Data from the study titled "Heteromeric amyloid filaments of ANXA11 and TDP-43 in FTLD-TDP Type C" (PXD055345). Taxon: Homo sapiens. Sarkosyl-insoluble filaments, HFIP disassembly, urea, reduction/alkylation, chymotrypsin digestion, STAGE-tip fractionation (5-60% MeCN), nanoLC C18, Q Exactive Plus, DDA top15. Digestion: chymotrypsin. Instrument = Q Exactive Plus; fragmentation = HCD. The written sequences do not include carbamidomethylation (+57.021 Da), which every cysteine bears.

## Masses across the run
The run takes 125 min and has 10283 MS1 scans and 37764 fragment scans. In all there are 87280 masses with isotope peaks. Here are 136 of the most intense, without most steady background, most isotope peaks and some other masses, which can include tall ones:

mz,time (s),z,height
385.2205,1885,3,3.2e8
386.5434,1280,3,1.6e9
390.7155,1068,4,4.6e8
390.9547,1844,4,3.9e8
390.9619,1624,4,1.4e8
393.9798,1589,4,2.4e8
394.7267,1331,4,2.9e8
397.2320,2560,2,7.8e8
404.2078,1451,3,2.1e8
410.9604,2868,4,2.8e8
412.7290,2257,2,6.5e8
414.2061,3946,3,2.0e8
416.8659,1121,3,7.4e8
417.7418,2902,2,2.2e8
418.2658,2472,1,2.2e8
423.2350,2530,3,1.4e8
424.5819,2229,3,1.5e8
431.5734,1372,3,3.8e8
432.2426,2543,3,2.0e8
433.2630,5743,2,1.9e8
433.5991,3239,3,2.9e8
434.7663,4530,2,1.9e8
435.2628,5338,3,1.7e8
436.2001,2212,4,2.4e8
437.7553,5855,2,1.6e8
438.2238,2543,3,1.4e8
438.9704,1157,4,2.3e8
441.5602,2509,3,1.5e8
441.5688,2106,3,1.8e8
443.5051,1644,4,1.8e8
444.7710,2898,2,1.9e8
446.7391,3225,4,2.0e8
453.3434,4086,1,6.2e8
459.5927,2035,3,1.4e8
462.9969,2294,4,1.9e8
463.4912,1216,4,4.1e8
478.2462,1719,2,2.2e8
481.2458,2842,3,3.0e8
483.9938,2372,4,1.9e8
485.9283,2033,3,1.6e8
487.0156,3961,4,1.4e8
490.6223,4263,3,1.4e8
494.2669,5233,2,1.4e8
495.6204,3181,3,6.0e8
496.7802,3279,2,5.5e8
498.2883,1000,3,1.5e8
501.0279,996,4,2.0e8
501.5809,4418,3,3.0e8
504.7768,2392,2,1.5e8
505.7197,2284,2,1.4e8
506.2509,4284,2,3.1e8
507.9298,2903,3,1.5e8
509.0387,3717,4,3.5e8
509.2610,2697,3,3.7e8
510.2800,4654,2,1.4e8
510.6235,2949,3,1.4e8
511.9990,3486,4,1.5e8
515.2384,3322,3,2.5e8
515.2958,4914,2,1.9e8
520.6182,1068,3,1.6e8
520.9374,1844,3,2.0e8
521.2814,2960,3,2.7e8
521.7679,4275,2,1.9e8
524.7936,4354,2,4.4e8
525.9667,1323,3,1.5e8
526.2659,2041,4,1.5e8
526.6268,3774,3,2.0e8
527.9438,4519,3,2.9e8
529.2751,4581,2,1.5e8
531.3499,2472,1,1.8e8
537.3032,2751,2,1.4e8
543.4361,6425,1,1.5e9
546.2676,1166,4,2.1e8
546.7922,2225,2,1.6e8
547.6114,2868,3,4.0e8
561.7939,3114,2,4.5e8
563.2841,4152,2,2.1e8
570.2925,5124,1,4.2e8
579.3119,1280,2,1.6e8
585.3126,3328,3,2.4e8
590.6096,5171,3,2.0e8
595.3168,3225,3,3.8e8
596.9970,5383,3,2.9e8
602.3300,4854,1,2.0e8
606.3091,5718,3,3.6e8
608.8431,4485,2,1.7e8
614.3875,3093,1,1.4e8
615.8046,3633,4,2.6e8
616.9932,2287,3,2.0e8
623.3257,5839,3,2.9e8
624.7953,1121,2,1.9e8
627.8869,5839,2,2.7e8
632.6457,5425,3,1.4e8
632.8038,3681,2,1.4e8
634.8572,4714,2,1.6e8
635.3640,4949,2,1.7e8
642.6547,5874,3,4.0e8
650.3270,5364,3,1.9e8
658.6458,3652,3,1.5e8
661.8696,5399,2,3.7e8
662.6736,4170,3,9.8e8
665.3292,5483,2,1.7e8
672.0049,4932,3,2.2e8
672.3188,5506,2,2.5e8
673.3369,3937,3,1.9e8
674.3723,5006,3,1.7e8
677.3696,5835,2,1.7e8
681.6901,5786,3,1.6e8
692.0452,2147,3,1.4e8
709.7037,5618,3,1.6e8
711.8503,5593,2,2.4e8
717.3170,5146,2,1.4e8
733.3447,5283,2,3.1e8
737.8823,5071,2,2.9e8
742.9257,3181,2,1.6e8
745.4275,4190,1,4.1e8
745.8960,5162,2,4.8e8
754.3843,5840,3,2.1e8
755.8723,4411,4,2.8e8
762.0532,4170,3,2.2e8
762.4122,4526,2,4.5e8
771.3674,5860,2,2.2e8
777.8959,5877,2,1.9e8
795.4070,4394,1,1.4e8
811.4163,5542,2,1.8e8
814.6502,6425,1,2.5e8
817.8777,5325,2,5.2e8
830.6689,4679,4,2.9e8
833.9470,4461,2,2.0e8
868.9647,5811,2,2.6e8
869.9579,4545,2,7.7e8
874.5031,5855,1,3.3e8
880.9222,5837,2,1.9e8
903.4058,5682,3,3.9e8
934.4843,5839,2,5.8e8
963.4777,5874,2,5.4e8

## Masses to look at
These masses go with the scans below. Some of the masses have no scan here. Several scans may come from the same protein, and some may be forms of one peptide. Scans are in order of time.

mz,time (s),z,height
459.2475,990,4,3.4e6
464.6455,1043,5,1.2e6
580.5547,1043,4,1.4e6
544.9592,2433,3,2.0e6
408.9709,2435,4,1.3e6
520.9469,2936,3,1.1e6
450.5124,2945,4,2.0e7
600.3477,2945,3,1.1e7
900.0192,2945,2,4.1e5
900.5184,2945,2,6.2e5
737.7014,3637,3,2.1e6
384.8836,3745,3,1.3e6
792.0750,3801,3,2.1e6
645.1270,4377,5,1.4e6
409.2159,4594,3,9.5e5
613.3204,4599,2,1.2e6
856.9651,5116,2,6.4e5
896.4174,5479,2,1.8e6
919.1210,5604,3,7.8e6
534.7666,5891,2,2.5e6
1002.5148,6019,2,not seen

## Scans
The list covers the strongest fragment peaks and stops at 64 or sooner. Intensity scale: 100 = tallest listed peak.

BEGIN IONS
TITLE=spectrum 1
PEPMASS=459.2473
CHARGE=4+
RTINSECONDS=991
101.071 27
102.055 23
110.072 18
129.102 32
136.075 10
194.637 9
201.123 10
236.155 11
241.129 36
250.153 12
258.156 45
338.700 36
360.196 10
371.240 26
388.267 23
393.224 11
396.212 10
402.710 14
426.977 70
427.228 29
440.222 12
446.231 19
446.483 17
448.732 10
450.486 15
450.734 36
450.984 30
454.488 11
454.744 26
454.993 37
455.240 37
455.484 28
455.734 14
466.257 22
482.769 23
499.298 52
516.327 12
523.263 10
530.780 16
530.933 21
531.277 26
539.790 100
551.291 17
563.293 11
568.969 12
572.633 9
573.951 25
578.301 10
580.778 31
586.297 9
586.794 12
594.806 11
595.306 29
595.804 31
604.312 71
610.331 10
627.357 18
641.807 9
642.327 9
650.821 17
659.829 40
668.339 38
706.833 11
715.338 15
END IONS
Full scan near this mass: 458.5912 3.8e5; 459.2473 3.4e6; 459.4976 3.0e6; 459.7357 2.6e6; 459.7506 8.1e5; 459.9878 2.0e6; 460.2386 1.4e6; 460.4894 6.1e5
Candidates: {"TRLQQENERKGTARF": "99%"}
Peak annotations:
  539.790 y9(2+)
  604.312 y10(2+)
  499.298 b4
  258.156 b2
  659.829 y11-NH3(2+)
  668.339 y11(2+)
  454.993 parent-NH3(4+)
  455.240 parent-NH3(4+) iso1
  241.129 b2-NH3
  595.804 y10-NH3(2+)
  595.306 y10-H2O(2+)
  101.071 immonium Q
  371.240 b3
  454.744 parent-H2O(4+)
  531.277 y9-NH3(2+)
  482.769 y8(2+)
  102.055 immonium E
  627.357 b5
  551.291 y5
  530.780 y9-H2O(2+)
  250.153 b4(2+)
  393.224 y3
  610.331 b5-NH3
  360.196 y9(3+)
  578.301 b9(2+)

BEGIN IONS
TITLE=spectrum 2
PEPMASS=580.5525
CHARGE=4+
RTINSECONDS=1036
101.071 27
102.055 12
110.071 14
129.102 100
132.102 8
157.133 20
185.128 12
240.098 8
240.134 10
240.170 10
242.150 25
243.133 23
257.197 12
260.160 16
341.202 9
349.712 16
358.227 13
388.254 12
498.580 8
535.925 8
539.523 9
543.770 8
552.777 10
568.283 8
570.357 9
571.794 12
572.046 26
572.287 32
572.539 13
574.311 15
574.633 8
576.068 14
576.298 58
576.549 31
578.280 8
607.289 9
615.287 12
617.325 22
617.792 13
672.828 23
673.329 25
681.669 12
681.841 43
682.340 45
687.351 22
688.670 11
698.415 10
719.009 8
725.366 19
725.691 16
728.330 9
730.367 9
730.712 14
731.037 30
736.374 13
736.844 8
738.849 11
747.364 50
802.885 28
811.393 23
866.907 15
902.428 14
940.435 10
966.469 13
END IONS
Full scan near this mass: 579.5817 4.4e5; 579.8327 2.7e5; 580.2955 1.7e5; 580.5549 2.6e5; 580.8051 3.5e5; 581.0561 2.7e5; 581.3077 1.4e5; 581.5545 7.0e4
Candidates: {"KKALEQQMESHREAHQKQL": "99%"}
Peak annotations:
  129.102 b2(2+)
  576.298 parent-NH3(4+)
  747.364 y12(2+)
  682.340 y11(2+) iso1
  681.841 y11(2+)
  576.549 parent-NH3(4+) iso1
  731.037 y18(3+)
  802.885 y13-NH3(2+)
  101.071 immonium Q
  242.150 y2-H2O
  673.329 y11-NH3(2+)
  243.133 y2-NH3
  811.393 y13(2+)
  617.325 y10(2+)
  687.351 b17(3+)
  157.133 internal AL-CO
  725.366 b12-NH3(2+)
  349.712 b6(2+)
  260.160 y2
  866.907 y14-NH3(2+)
  110.071 immonium H
  966.469 b16(2+)
  388.254 y3
  102.055 immonium E
  185.128 internal AL
  257.197 b2
  738.849 y12-NH3(2+)
  698.415 b6
  240.170 b2-NH3
  341.202 b6-NH3(2+)
  570.357 b5
  132.102 y1
  498.580 y12(3+)

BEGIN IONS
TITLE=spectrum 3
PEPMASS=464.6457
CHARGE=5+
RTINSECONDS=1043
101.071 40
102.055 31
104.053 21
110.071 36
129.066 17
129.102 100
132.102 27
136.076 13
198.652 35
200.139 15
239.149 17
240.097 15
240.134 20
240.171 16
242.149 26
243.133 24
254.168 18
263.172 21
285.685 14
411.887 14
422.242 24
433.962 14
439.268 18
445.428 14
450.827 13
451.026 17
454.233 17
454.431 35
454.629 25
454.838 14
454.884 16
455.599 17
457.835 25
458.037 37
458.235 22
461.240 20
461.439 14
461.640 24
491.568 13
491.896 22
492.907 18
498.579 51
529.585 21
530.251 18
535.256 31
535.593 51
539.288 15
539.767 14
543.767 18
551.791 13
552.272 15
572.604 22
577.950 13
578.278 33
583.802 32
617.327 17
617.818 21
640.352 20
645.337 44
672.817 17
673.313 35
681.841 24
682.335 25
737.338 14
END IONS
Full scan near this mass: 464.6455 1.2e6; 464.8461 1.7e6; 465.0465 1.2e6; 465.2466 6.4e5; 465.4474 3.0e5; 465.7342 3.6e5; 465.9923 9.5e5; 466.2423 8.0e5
The same neutral mass as scan 2, at another charge and at about the same time. The peaks in common include scan 2's b2(2+), y1, y10(2+), y11(2+) and y12(3+).
Candidates: {"KKALEQQMESHREAHQKQL": "90%"}
Peak annotations:
  129.102 b2(2+)
  498.579 y12(3+)
  101.071 immonium Q
  110.071 immonium H
  102.055 immonium E
  132.102 y1
  242.149 y2-H2O
  681.841 y11(2+)
  461.640 parent-NH3(5+) iso2
  243.133 y2-NH3
  104.053 immonium M
  461.240 parent-NH3(5+)
  617.327 y10(2+)
  240.171 b2-NH3
  411.887 y10(3+)
  285.685 b5(2+)
  461.439 parent-NH3(5+) iso1

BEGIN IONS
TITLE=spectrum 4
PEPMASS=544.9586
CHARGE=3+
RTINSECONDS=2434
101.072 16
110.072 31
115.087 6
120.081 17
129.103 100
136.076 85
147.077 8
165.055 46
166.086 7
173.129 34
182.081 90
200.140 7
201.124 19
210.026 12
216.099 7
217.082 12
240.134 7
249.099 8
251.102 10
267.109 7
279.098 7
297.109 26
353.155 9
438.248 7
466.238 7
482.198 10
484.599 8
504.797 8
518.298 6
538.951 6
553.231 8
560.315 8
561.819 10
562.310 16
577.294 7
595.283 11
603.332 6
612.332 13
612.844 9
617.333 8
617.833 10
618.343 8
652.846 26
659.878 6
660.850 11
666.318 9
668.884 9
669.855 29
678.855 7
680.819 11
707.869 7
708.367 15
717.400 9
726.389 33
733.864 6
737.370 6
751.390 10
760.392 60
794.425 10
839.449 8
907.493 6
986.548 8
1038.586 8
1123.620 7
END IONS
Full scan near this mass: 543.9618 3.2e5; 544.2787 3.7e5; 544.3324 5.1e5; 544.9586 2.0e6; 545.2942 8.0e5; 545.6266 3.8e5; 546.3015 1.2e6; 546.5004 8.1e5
Candidates: {"ISQHEAKIKSLTDY": "99%"}
Peak annotations:
  182.081 y1
  136.076 immonium Y
  760.392 y13(2+)
  173.129 a2
  726.389 b13(2+)
  110.072 immonium H
  297.109 y2
  652.846 y11(2+)
  201.124 b2
  101.072 immonium Q
  708.367 y6-H2O
  217.082 internal TD
  595.283 b5
  561.819 b10(2+)
  482.198 internal SQHE
  751.390 y13-H2O(2+)
  794.425 b7
  353.155 internal SQH
  666.318 b6
  717.400 b13-H2O(2+)
  668.884 b12(2+)
  1038.586 y9
  839.449 y7
  249.099 internal HE-H2O
  707.869 y12-H2O(2+)
  267.109 internal HE
  216.099 internal SQ
  279.098 y2-H2O
  466.238 b4
  200.140 internal AK
  438.248 a4
  538.951 parent-H2O(3+)
  907.493 b8
  659.878 b12-H2O(2+)
  518.298 b9(2+)

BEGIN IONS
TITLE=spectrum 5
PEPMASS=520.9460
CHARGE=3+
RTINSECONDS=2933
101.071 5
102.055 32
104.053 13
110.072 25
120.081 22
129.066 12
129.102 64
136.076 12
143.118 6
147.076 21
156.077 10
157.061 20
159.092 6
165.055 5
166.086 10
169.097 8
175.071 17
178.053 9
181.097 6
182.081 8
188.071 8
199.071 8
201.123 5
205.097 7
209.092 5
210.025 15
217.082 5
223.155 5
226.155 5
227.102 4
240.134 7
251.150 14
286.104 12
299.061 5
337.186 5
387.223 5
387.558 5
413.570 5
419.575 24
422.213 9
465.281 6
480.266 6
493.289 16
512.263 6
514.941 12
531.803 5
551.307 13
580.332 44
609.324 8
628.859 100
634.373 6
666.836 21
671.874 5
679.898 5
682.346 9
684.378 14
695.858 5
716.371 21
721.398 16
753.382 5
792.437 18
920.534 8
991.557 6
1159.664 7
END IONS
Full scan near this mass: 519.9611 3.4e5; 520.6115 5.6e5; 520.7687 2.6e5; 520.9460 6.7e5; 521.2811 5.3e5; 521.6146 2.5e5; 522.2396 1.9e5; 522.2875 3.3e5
Candidates: {"SSEPPAAKASAVRAAF with an M+1 precursor": "99%"}
Peak annotations:
  628.859 y13(2+)
  580.332 y12(2+)
  102.055 immonium E
  419.575 y13(3+)
  120.081 immonium F
  147.076 a2
  157.061 b2-H2O
  792.437 y8
  175.071 b2
  721.398 y7
  684.378 y14-H2O(2+)
  286.104 b3-H2O
  514.941 parent-NH3(3+)
  166.086 y1
  199.071 internal SE-H2O
  920.534 y9
  169.097 internal PA
  240.134 internal PAA
  1159.664 y12
  634.373 y6
  991.557 y10
  465.281 internal PPAAK
  337.186 internal PPAA
  531.803 y11(2+)
  209.092 internal EP-H2O
  217.082 internal SE
  227.102 internal EP

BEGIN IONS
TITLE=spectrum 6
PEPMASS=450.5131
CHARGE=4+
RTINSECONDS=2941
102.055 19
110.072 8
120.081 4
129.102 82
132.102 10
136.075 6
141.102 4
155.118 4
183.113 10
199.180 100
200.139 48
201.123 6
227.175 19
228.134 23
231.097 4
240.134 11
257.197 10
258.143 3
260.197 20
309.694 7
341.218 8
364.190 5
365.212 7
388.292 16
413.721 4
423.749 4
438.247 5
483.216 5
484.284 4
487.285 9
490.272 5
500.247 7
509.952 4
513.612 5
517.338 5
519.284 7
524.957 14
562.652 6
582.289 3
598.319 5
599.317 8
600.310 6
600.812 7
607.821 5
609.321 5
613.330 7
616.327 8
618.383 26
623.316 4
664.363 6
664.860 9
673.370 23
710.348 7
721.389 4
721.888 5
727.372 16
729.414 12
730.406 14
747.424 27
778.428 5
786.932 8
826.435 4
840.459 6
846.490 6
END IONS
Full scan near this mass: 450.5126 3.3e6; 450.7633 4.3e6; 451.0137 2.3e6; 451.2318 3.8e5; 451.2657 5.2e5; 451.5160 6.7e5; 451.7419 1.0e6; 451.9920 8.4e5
Candidates: {"LINIKQENVETEKKL": "99%"}
Peak annotations:
  199.180 a2
  200.139 internal IN-CO
  747.424 y6
  618.383 y5
  228.134 internal IN
  673.370 y11(2+)
  260.197 y2
  102.055 immonium E
  227.175 b2
  388.292 y3
  524.957 y13(3+)
  729.414 y6-H2O
  240.134 internal EK-H2O
  257.197 internal KK
  132.102 y1
  487.285 internal TEKK
  664.860 y11-NH3(2+)
  786.932 y13(2+)
  341.218 b3
  600.812 y10-NH3(2+)
  500.247 internal KQEN
  309.694 y5(2+)
  365.212 y6-H2O(2+)
  600.310 y10-H2O(2+)
  664.363 y11-H2O(2+)
  562.652 y14(3+)
  846.490 y7
  609.321 y10(2+)
  517.338 y4
  484.284 internal NIKQ
  423.749 y7(2+)
  231.097 internal ET
  258.143 internal EK

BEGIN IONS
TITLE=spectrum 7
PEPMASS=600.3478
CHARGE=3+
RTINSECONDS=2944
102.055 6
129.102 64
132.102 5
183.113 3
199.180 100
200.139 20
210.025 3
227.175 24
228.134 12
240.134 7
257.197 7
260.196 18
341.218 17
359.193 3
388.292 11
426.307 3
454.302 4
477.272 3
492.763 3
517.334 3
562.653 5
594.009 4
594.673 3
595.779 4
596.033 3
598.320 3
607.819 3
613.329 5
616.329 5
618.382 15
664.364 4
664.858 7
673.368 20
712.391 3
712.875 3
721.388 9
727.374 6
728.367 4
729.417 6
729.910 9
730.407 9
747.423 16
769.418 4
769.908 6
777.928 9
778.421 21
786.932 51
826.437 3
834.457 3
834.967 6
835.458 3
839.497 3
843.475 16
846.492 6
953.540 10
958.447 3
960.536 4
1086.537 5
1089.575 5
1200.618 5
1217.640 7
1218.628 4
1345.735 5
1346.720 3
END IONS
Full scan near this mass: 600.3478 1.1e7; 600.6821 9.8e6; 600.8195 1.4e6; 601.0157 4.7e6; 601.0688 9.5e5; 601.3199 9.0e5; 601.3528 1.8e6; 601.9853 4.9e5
The same neutral mass as scan 6, at another charge and at about the same time. Shared peaks include scan 6's y3, y4, y5, y6, y7, y11(2+), y13(2+) and y14(3+).
Candidates: {"LINIKQENVETEKKL": "99%"}
Peak annotations:
  199.180 a2
  786.932 y13(2+)
  227.175 b2
  778.421 y13-NH3(2+)
  673.368 y11(2+)
  200.139 internal IN-CO
  260.196 y2
  341.218 b3
  843.475 y14(2+)
  747.423 y6
  618.382 y5
  228.134 internal IN
  388.292 y3
  953.540 b8
  777.928 y13-H2O(2+)
  730.407 y12(2+) iso1
  729.910 y12(2+)
  664.858 y11-NH3(2+)
  1217.640 y10
  257.197 internal KK
  846.492 y7
  729.417 y6-H2O
  834.967 y14-NH3(2+)
  102.055 immonium E
  1089.575 y9
  562.653 y14(3+)
  1345.735 y11
  1200.618 y10-NH3
  132.102 y1
  664.364 y11-H2O(2+)
  960.536 y8
  454.302 b4
  594.673 parent-NH3(3+)
  839.497 b7
  517.334 y4
  359.193 internal TEK
  426.307 a4
  477.272 b8(2+)

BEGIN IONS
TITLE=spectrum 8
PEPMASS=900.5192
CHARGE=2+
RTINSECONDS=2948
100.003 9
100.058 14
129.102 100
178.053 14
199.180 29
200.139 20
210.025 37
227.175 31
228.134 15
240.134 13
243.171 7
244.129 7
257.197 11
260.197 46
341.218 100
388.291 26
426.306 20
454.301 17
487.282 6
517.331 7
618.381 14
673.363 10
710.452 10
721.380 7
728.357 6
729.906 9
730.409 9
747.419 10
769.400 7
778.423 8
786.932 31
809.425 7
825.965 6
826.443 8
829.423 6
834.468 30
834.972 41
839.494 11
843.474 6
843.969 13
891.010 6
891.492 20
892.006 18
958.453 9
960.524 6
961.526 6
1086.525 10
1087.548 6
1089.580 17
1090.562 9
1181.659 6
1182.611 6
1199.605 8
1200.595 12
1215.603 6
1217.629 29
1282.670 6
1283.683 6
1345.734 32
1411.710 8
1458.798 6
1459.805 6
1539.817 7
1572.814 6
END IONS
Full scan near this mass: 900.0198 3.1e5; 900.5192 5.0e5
Candidates: {"LINIKQENVETEKKL with an M+1 precursor": "99%"}
Peak annotations:
  341.218 b3
  260.197 y2
  834.972 y14-NH3(2+)
  1345.734 y11
  227.175 b2
  786.932 y13(2+)
  834.468 b14(2+)
  199.180 a2
  1217.629 y10
  388.291 y3
  200.139 internal IN-CO
  426.306 a4
  891.492 parent-NH3(2+)
  454.301 b4
  1089.580 y9
  228.134 internal IN
  618.381 y5
  843.969 y14(2+) iso1
  1200.595 y10-NH3
  257.197 internal KK
  839.494 b7
  673.363 y11(2+)
  710.452 b6
  747.419 y6
  730.409 y6-NH3
  729.906 y12(2+)
  778.423 y13-NH3(2+)
  1199.605 y10-H2O
  1539.817 b13
  243.171 y2-NH3
  517.331 y4
  891.010 parent-H2O(2+)
  961.526 y8 iso1
  825.965 b14-NH3(2+)
  843.474 y14(2+)
  1459.805 y12 iso1
  1458.798 y12
  960.524 y8
  1181.659 b10

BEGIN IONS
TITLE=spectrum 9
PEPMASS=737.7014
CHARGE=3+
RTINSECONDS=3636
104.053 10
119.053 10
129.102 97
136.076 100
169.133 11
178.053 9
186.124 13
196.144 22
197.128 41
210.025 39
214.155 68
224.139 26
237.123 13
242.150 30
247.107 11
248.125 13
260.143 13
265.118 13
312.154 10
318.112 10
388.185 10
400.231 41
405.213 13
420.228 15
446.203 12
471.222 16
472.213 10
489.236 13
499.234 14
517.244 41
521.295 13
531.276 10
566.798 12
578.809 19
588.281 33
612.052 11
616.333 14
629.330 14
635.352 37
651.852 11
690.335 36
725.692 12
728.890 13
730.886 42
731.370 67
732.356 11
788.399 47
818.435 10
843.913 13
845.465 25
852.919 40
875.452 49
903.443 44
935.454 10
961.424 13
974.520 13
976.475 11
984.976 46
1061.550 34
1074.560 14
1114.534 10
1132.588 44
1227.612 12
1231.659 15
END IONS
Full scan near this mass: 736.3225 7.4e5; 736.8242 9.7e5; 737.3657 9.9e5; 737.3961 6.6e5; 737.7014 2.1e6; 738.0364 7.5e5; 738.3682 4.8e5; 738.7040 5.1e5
Candidates: {"QLYTEDGTAVASVGKGQRCGL with an M+1 precursor": "99%"}
Peak annotations:
  136.076 immonium Y
  214.155 a2
  731.370 parent-H2O(3+)
  875.452 y8
  788.399 y16(2+)
  984.976 y19(2+)
  903.443 y18(2+)
  1132.588 y11
  730.886 y15(2+)
  852.919 y17(2+)
  690.335 y6
  1061.550 y10
  242.150 b2
  224.139 b2-H2O
  1231.659 y12
  616.333 y12(2+)
  843.913 y17-H2O(2+)
  961.424 b9-H2O
  186.124 internal GK
  974.520 y9
  489.236 b4-NH3
  237.123 internal YT-CO
  265.118 internal YT
  405.213 b3
  566.798 y11(2+)
  651.852 y13(2+)
  247.107 internal YT-H2O
  818.435 y7
  388.185 b3-NH3
  531.276 y10(2+)

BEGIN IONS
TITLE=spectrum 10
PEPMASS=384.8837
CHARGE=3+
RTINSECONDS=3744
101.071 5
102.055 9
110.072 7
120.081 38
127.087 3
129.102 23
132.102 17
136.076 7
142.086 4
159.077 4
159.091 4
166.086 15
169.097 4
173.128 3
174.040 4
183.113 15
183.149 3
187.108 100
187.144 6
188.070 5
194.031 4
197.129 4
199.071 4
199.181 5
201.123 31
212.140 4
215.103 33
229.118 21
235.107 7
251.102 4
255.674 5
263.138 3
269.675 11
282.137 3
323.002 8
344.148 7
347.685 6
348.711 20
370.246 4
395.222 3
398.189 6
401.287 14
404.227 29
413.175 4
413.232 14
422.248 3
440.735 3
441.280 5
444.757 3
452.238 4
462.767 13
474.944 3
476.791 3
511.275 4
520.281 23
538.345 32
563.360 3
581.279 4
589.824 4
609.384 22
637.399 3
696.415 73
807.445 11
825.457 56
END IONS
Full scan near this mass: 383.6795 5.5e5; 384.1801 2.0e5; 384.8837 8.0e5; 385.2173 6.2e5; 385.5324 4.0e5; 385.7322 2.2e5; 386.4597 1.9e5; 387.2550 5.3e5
Candidates: {"LDVESAHRLL": "99%"}
Peak annotations:
  187.108 internal DV-CO
  696.415 y6
  825.457 y7
  215.103 internal DV
  538.345 y4
  201.123 a2
  404.227 y7-H2O(2+)
  520.281 y9(2+)
  609.384 y5
  229.118 b2
  348.711 y6(2+)
  132.102 y1
  413.232 y7(2+)
  401.287 y3
  462.767 y8(2+)
  269.675 y4(2+)
  807.445 y7-H2O
  102.055 immonium E
  344.148 internal DVE
  110.072 immonium H
  452.238 internal SAHR
  511.275 b9(2+)
  159.077 internal SA

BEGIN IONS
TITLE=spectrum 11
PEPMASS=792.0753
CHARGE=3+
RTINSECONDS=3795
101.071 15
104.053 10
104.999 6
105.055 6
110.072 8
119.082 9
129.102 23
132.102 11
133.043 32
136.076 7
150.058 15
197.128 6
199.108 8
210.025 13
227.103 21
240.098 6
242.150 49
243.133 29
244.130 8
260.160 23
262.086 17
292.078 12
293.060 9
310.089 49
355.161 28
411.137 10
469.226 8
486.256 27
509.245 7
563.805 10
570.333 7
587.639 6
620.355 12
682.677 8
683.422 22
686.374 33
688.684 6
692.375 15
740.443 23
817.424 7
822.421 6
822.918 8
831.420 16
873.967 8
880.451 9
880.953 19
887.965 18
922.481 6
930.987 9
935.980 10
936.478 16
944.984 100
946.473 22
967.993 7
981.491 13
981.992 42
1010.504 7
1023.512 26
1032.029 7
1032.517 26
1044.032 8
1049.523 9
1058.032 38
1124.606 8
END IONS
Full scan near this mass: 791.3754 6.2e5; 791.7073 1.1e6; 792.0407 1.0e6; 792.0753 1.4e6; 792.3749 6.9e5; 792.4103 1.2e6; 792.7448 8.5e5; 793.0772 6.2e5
Candidates: {"ALRQTLGPGTEQQGSHLNPEQL": "90%"}
Peak annotations:
  944.984 b18(2+)
  242.150 y2-H2O
  1058.032 b20(2+)
  243.133 y2-NH3
  355.161 internal PEQ
  486.256 y4
  260.160 y2
  740.443 b7
  683.422 b6
  887.965 b17(2+)
  831.420 b16(2+)
  936.478 b18-NH3(2+)
  101.071 immonium Q
  132.102 y1
  935.980 b18-H2O(2+)
  1049.523 b20-NH3(2+)
  822.918 b16-H2O(2+) iso1
  469.226 y4-NH3
  1124.606 b11
  110.072 immonium H
  570.333 b5
  822.421 b16-H2O(2+)

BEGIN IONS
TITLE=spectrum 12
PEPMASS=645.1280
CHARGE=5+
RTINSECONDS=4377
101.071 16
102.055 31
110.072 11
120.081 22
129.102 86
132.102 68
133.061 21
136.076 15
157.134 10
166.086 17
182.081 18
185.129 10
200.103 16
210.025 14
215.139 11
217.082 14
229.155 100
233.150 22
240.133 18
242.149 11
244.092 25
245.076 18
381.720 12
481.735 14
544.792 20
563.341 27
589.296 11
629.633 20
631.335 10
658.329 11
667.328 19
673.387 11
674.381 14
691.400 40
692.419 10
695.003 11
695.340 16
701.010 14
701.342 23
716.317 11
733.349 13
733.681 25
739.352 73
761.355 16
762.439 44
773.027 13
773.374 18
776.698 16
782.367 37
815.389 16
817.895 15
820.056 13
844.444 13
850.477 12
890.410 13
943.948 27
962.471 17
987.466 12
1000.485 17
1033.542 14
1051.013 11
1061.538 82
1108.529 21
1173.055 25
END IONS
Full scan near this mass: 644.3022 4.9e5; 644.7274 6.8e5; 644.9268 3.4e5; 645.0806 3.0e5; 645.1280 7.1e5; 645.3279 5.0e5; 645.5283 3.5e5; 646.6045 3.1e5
Candidates: {"DQKSQEVEDKTRANEQLTDELAQKTTTL with an M+2 precursor": "90%"}
Peak annotations:
  739.352 b19(3+)
  132.102 y1
  762.439 y7
  691.400 y6
  782.367 b20(3+)
  102.055 immonium E
  943.948 b16(2+)
  563.341 y5
  1173.055 b20(2+)
  244.092 b2
  701.342 b18(3+) iso1
  233.150 y2
  1108.529 b19(2+)
  629.633 b16(3+)
  667.328 b17(3+)
  245.076 internal ED
  1000.485 b17(2+)
  101.071 immonium Q
  815.389 b7
  200.103 internal AQ
  674.381 y6-NH3
  217.082 internal TD
  701.010 b18(3+)
  820.056 b21(3+)
  381.720 y7(2+)
  215.139 y2-H2O
  673.387 y6-H2O
  1051.013 b18(2+)
  716.317 b6
  242.149 internal QL
  157.134 internal LA-CO
  185.129 internal LA

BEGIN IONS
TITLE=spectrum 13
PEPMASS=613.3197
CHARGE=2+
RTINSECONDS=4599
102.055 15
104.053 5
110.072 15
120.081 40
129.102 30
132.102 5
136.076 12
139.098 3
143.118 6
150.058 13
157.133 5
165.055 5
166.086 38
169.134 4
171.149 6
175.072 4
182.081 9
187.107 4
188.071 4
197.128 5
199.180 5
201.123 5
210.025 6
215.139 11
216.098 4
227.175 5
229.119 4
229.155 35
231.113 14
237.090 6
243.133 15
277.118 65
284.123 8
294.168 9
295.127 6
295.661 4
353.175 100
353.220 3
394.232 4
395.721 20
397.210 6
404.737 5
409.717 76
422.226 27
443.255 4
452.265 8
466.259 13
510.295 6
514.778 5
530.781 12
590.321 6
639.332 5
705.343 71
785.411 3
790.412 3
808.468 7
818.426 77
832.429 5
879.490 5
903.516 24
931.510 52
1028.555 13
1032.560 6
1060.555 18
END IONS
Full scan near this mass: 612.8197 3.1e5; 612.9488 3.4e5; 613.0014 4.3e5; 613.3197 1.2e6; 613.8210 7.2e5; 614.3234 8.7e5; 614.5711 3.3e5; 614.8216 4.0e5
Candidates: {"RHQPADLLEF": "99%"}
Peak annotations:
  353.175 b6(2+)
  818.426 b7
  409.717 b7(2+)
  705.343 b6
  277.118 y2-H2O
  931.510 b8
  120.081 immonium F
  166.086 y1
  422.226 b3
  903.516 a8
  1060.555 b9
  102.055 immonium E
  243.133 internal LE
  110.072 immonium H
  466.259 b8(2+)
  530.781 b9(2+)
  215.139 internal LE-CO
  294.168 b2
  284.123 internal PAD
  397.210 internal PADL
  295.127 y2
  510.295 internal PADLL
  1032.560 a9
  590.321 b5
  639.332 internal PADLLE
  199.180 internal LL-CO
  227.175 internal LL
  201.123 internal DL-CO
  295.661 b5(2+)
  394.232 a3
  229.119 internal DL

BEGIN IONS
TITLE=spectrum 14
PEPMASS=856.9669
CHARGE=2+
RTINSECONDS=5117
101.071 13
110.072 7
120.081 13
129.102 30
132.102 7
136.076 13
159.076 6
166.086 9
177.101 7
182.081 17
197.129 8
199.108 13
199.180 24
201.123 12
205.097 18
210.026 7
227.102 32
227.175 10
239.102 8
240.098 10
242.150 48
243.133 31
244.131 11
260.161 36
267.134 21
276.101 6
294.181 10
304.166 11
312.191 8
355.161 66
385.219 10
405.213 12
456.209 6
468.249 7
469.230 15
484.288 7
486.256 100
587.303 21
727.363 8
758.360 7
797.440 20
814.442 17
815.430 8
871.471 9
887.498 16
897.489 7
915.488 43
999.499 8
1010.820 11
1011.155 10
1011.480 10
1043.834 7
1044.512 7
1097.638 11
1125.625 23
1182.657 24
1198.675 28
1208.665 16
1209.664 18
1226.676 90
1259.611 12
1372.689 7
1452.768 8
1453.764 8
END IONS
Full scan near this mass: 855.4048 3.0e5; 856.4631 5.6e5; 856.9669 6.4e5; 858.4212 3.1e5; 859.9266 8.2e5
Candidates: {"RLDVTTQTPLTPEQL with an M+1 precursor": "99%"}
Peak annotations:
  486.256 y4
  1226.676 b11
  355.161 internal PEQ
  242.150 y2-H2O
  915.488 b8
  260.161 y2
  227.102 internal PE
  243.133 y2-NH3
  1198.675 a11
  1125.625 b10
  587.303 y5
  797.440 y7
  1209.664 b11-H2O iso1
  814.442 b7
  887.498 a8
  1208.665 b11-H2O
  469.230 y4-NH3
  199.108 internal TP
  101.071 immonium Q
  201.123 internal VT
  1097.638 a10
  294.181 internal TPL-H2O
  385.219 b3
  312.191 internal TPL
  1453.764 b13 iso1
  1452.768 b13
  468.249 y4-H2O
  132.102 y1
  484.288 b4
  456.209 internal TPEQ

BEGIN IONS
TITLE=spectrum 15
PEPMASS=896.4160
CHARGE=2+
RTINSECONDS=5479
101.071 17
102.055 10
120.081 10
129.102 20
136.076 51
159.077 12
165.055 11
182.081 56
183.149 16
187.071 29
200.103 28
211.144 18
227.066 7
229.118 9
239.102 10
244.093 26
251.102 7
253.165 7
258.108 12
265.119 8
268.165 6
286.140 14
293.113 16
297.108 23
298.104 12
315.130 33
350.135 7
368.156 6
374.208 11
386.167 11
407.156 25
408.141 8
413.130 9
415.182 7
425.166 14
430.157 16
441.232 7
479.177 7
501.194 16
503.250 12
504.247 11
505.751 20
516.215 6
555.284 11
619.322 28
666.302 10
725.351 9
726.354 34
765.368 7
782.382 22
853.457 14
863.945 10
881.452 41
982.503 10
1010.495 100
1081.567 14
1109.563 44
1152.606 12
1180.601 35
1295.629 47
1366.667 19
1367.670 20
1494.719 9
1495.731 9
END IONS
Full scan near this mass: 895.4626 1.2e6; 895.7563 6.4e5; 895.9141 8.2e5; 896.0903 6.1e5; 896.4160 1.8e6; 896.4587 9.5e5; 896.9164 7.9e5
Candidates: {"IRFSDYVEVADAQDY with an M+1 precursor": "99%"}
Peak annotations:
  1010.495 b8
  182.081 y1
  136.076 immonium Y
  1295.629 b11
  1109.563 b9
  881.452 b7
  1180.601 b10
  315.130 internal DAQ
  187.071 internal AD
  619.322 b5
  200.103 internal AQ
  244.093 internal QD
  407.156 y3-H2O
  297.108 y2
  782.382 b6
  1367.670 b12 iso1
  505.751 b8(2+)
  1366.667 b12
  101.071 immonium Q
  430.157 internal DAQD
  425.166 y3
  286.140 internal VAD
  853.457 a7
  1081.567 a9
  1152.606 a10
  159.077 internal AD-CO
  258.108 internal ADA
  386.167 internal ADAQ
  555.284 b9(2+)
  102.055 immonium E
  120.081 immonium F
  982.503 a8
  229.118 internal VE
  1495.731 b13 iso1
  1494.719 b13
  408.141 y3-NH3
  479.177 y4-NH3
  350.135 internal FSD
  253.165 b2-NH3
  415.182 internal EVAD
  441.232 b7(2+)

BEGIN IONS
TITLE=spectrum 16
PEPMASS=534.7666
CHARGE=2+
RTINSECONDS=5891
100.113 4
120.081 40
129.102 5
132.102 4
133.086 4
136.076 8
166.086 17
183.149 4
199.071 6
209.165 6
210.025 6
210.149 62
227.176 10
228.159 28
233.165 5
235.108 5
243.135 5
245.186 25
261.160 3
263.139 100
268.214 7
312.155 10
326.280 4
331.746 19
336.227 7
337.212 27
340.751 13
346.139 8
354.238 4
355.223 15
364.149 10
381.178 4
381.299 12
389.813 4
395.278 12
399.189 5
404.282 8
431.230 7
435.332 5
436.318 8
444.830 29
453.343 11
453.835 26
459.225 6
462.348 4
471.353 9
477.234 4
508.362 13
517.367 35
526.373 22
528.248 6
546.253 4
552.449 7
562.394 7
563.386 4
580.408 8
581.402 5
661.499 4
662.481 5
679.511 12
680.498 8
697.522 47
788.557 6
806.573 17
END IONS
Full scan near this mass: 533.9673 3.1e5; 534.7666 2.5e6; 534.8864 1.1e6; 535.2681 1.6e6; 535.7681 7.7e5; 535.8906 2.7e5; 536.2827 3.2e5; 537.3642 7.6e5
Candidates: {"ESFIESLPF": "75%"}
Peak annotations:
  263.139 y2
  120.081 immonium F
  166.086 y1
  364.149 b3
  346.139 b3-H2O
  199.071 b2-H2O
  459.225 b4-H2O
  477.234 b4

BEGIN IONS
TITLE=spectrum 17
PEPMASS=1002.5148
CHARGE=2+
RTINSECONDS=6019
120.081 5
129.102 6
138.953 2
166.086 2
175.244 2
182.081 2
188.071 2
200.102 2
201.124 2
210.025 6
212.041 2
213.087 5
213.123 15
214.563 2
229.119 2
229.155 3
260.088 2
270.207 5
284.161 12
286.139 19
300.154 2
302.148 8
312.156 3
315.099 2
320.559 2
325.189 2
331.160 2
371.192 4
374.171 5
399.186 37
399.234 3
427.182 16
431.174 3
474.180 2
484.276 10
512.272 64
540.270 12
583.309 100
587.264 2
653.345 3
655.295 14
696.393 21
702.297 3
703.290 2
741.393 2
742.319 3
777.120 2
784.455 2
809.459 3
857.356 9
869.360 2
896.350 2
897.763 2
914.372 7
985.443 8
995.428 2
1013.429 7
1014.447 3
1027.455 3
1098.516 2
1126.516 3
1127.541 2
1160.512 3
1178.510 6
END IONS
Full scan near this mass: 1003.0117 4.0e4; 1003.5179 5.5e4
Candidates: none found

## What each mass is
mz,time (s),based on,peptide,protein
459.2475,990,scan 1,TRLQQENERKGTARF,PRKAR2B
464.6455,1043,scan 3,KKALEQQMESHREAHQKQL,KIF5C
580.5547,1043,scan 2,KKALEQQMESHREAHQKQL,KIF5C
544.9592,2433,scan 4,ISQHEAKIKSLTDY,KIF5C
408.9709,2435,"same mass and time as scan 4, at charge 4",ISQHEAKIKSLTDY,KIF5C
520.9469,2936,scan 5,SSEPPAAKASAVRAAF with an M+1 precursor,AARS2
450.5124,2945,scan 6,LINIKQENVETEKKL,KIF5C
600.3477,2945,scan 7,LINIKQENVETEKKL,KIF5C
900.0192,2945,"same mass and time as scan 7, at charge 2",LINIKQENVETEKKL,KIF5C
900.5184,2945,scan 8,LINIKQENVETEKKL with an M+1 precursor,KIF5C
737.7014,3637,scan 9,QLYTEDGTAVASVGKGQRCGL with an M+1 precursor,AARS2
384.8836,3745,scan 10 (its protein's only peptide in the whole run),LDVESAHRLL,PHACTR1 (rests on one peptide)
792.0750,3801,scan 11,ALRQTLGPGTEQQGSHLNPEQL,AARS2
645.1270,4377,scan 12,DQKSQEVEDKTRANEQLTDELAQKTTTL with an M+2 precursor,KIF5C
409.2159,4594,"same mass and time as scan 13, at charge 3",RHQPADLLEF,PRKAR2B
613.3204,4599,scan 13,RHQPADLLEF,PRKAR2B
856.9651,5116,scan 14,RLDVTTQTPLTPEQL with an M+1 precursor,AARS2
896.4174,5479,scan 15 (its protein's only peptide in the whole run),IRFSDYVEVADAQDY with an M+1 precursor,PHACTR1 (rests on one peptide)
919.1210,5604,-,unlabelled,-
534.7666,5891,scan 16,ESFIESLPF (uncertain),"PRKAR2B, if the peptide is right"
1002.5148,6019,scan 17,unlabelled,-

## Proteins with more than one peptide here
- Scans 1 and 13: 2 peptides of cAMP-dependent protein kinase type II-beta regulatory subunit (PRKAR2B, P31323). These scans cover residues 22-31 and 37-51 of its 418 residues. Scan 16 may belong here too.
- Scans 2, 3, 4, 6, 7, 8 and 12: 4 peptides of Kinesin heavy chain isoform 5C (KIF5C, O60282). These scans cover residues 210-224, 499-526, 633-646 and 700-718 of its 957 residues.
- Scans 5, 9, 11 and 14: 4 peptides of Alanine--tRNA ligase, mitochondrial (AARS2, Q5JTZ9). These scans cover residues 31-46, 537-557 and 641-677 of its 985 residues.
- Scans 10 and 15: 2 peptides of Phosphatase and actin regulator 1 (PHACTR1, Q9C0D0). These scans cover residues 10-19 and 520-534 of its 580 residues.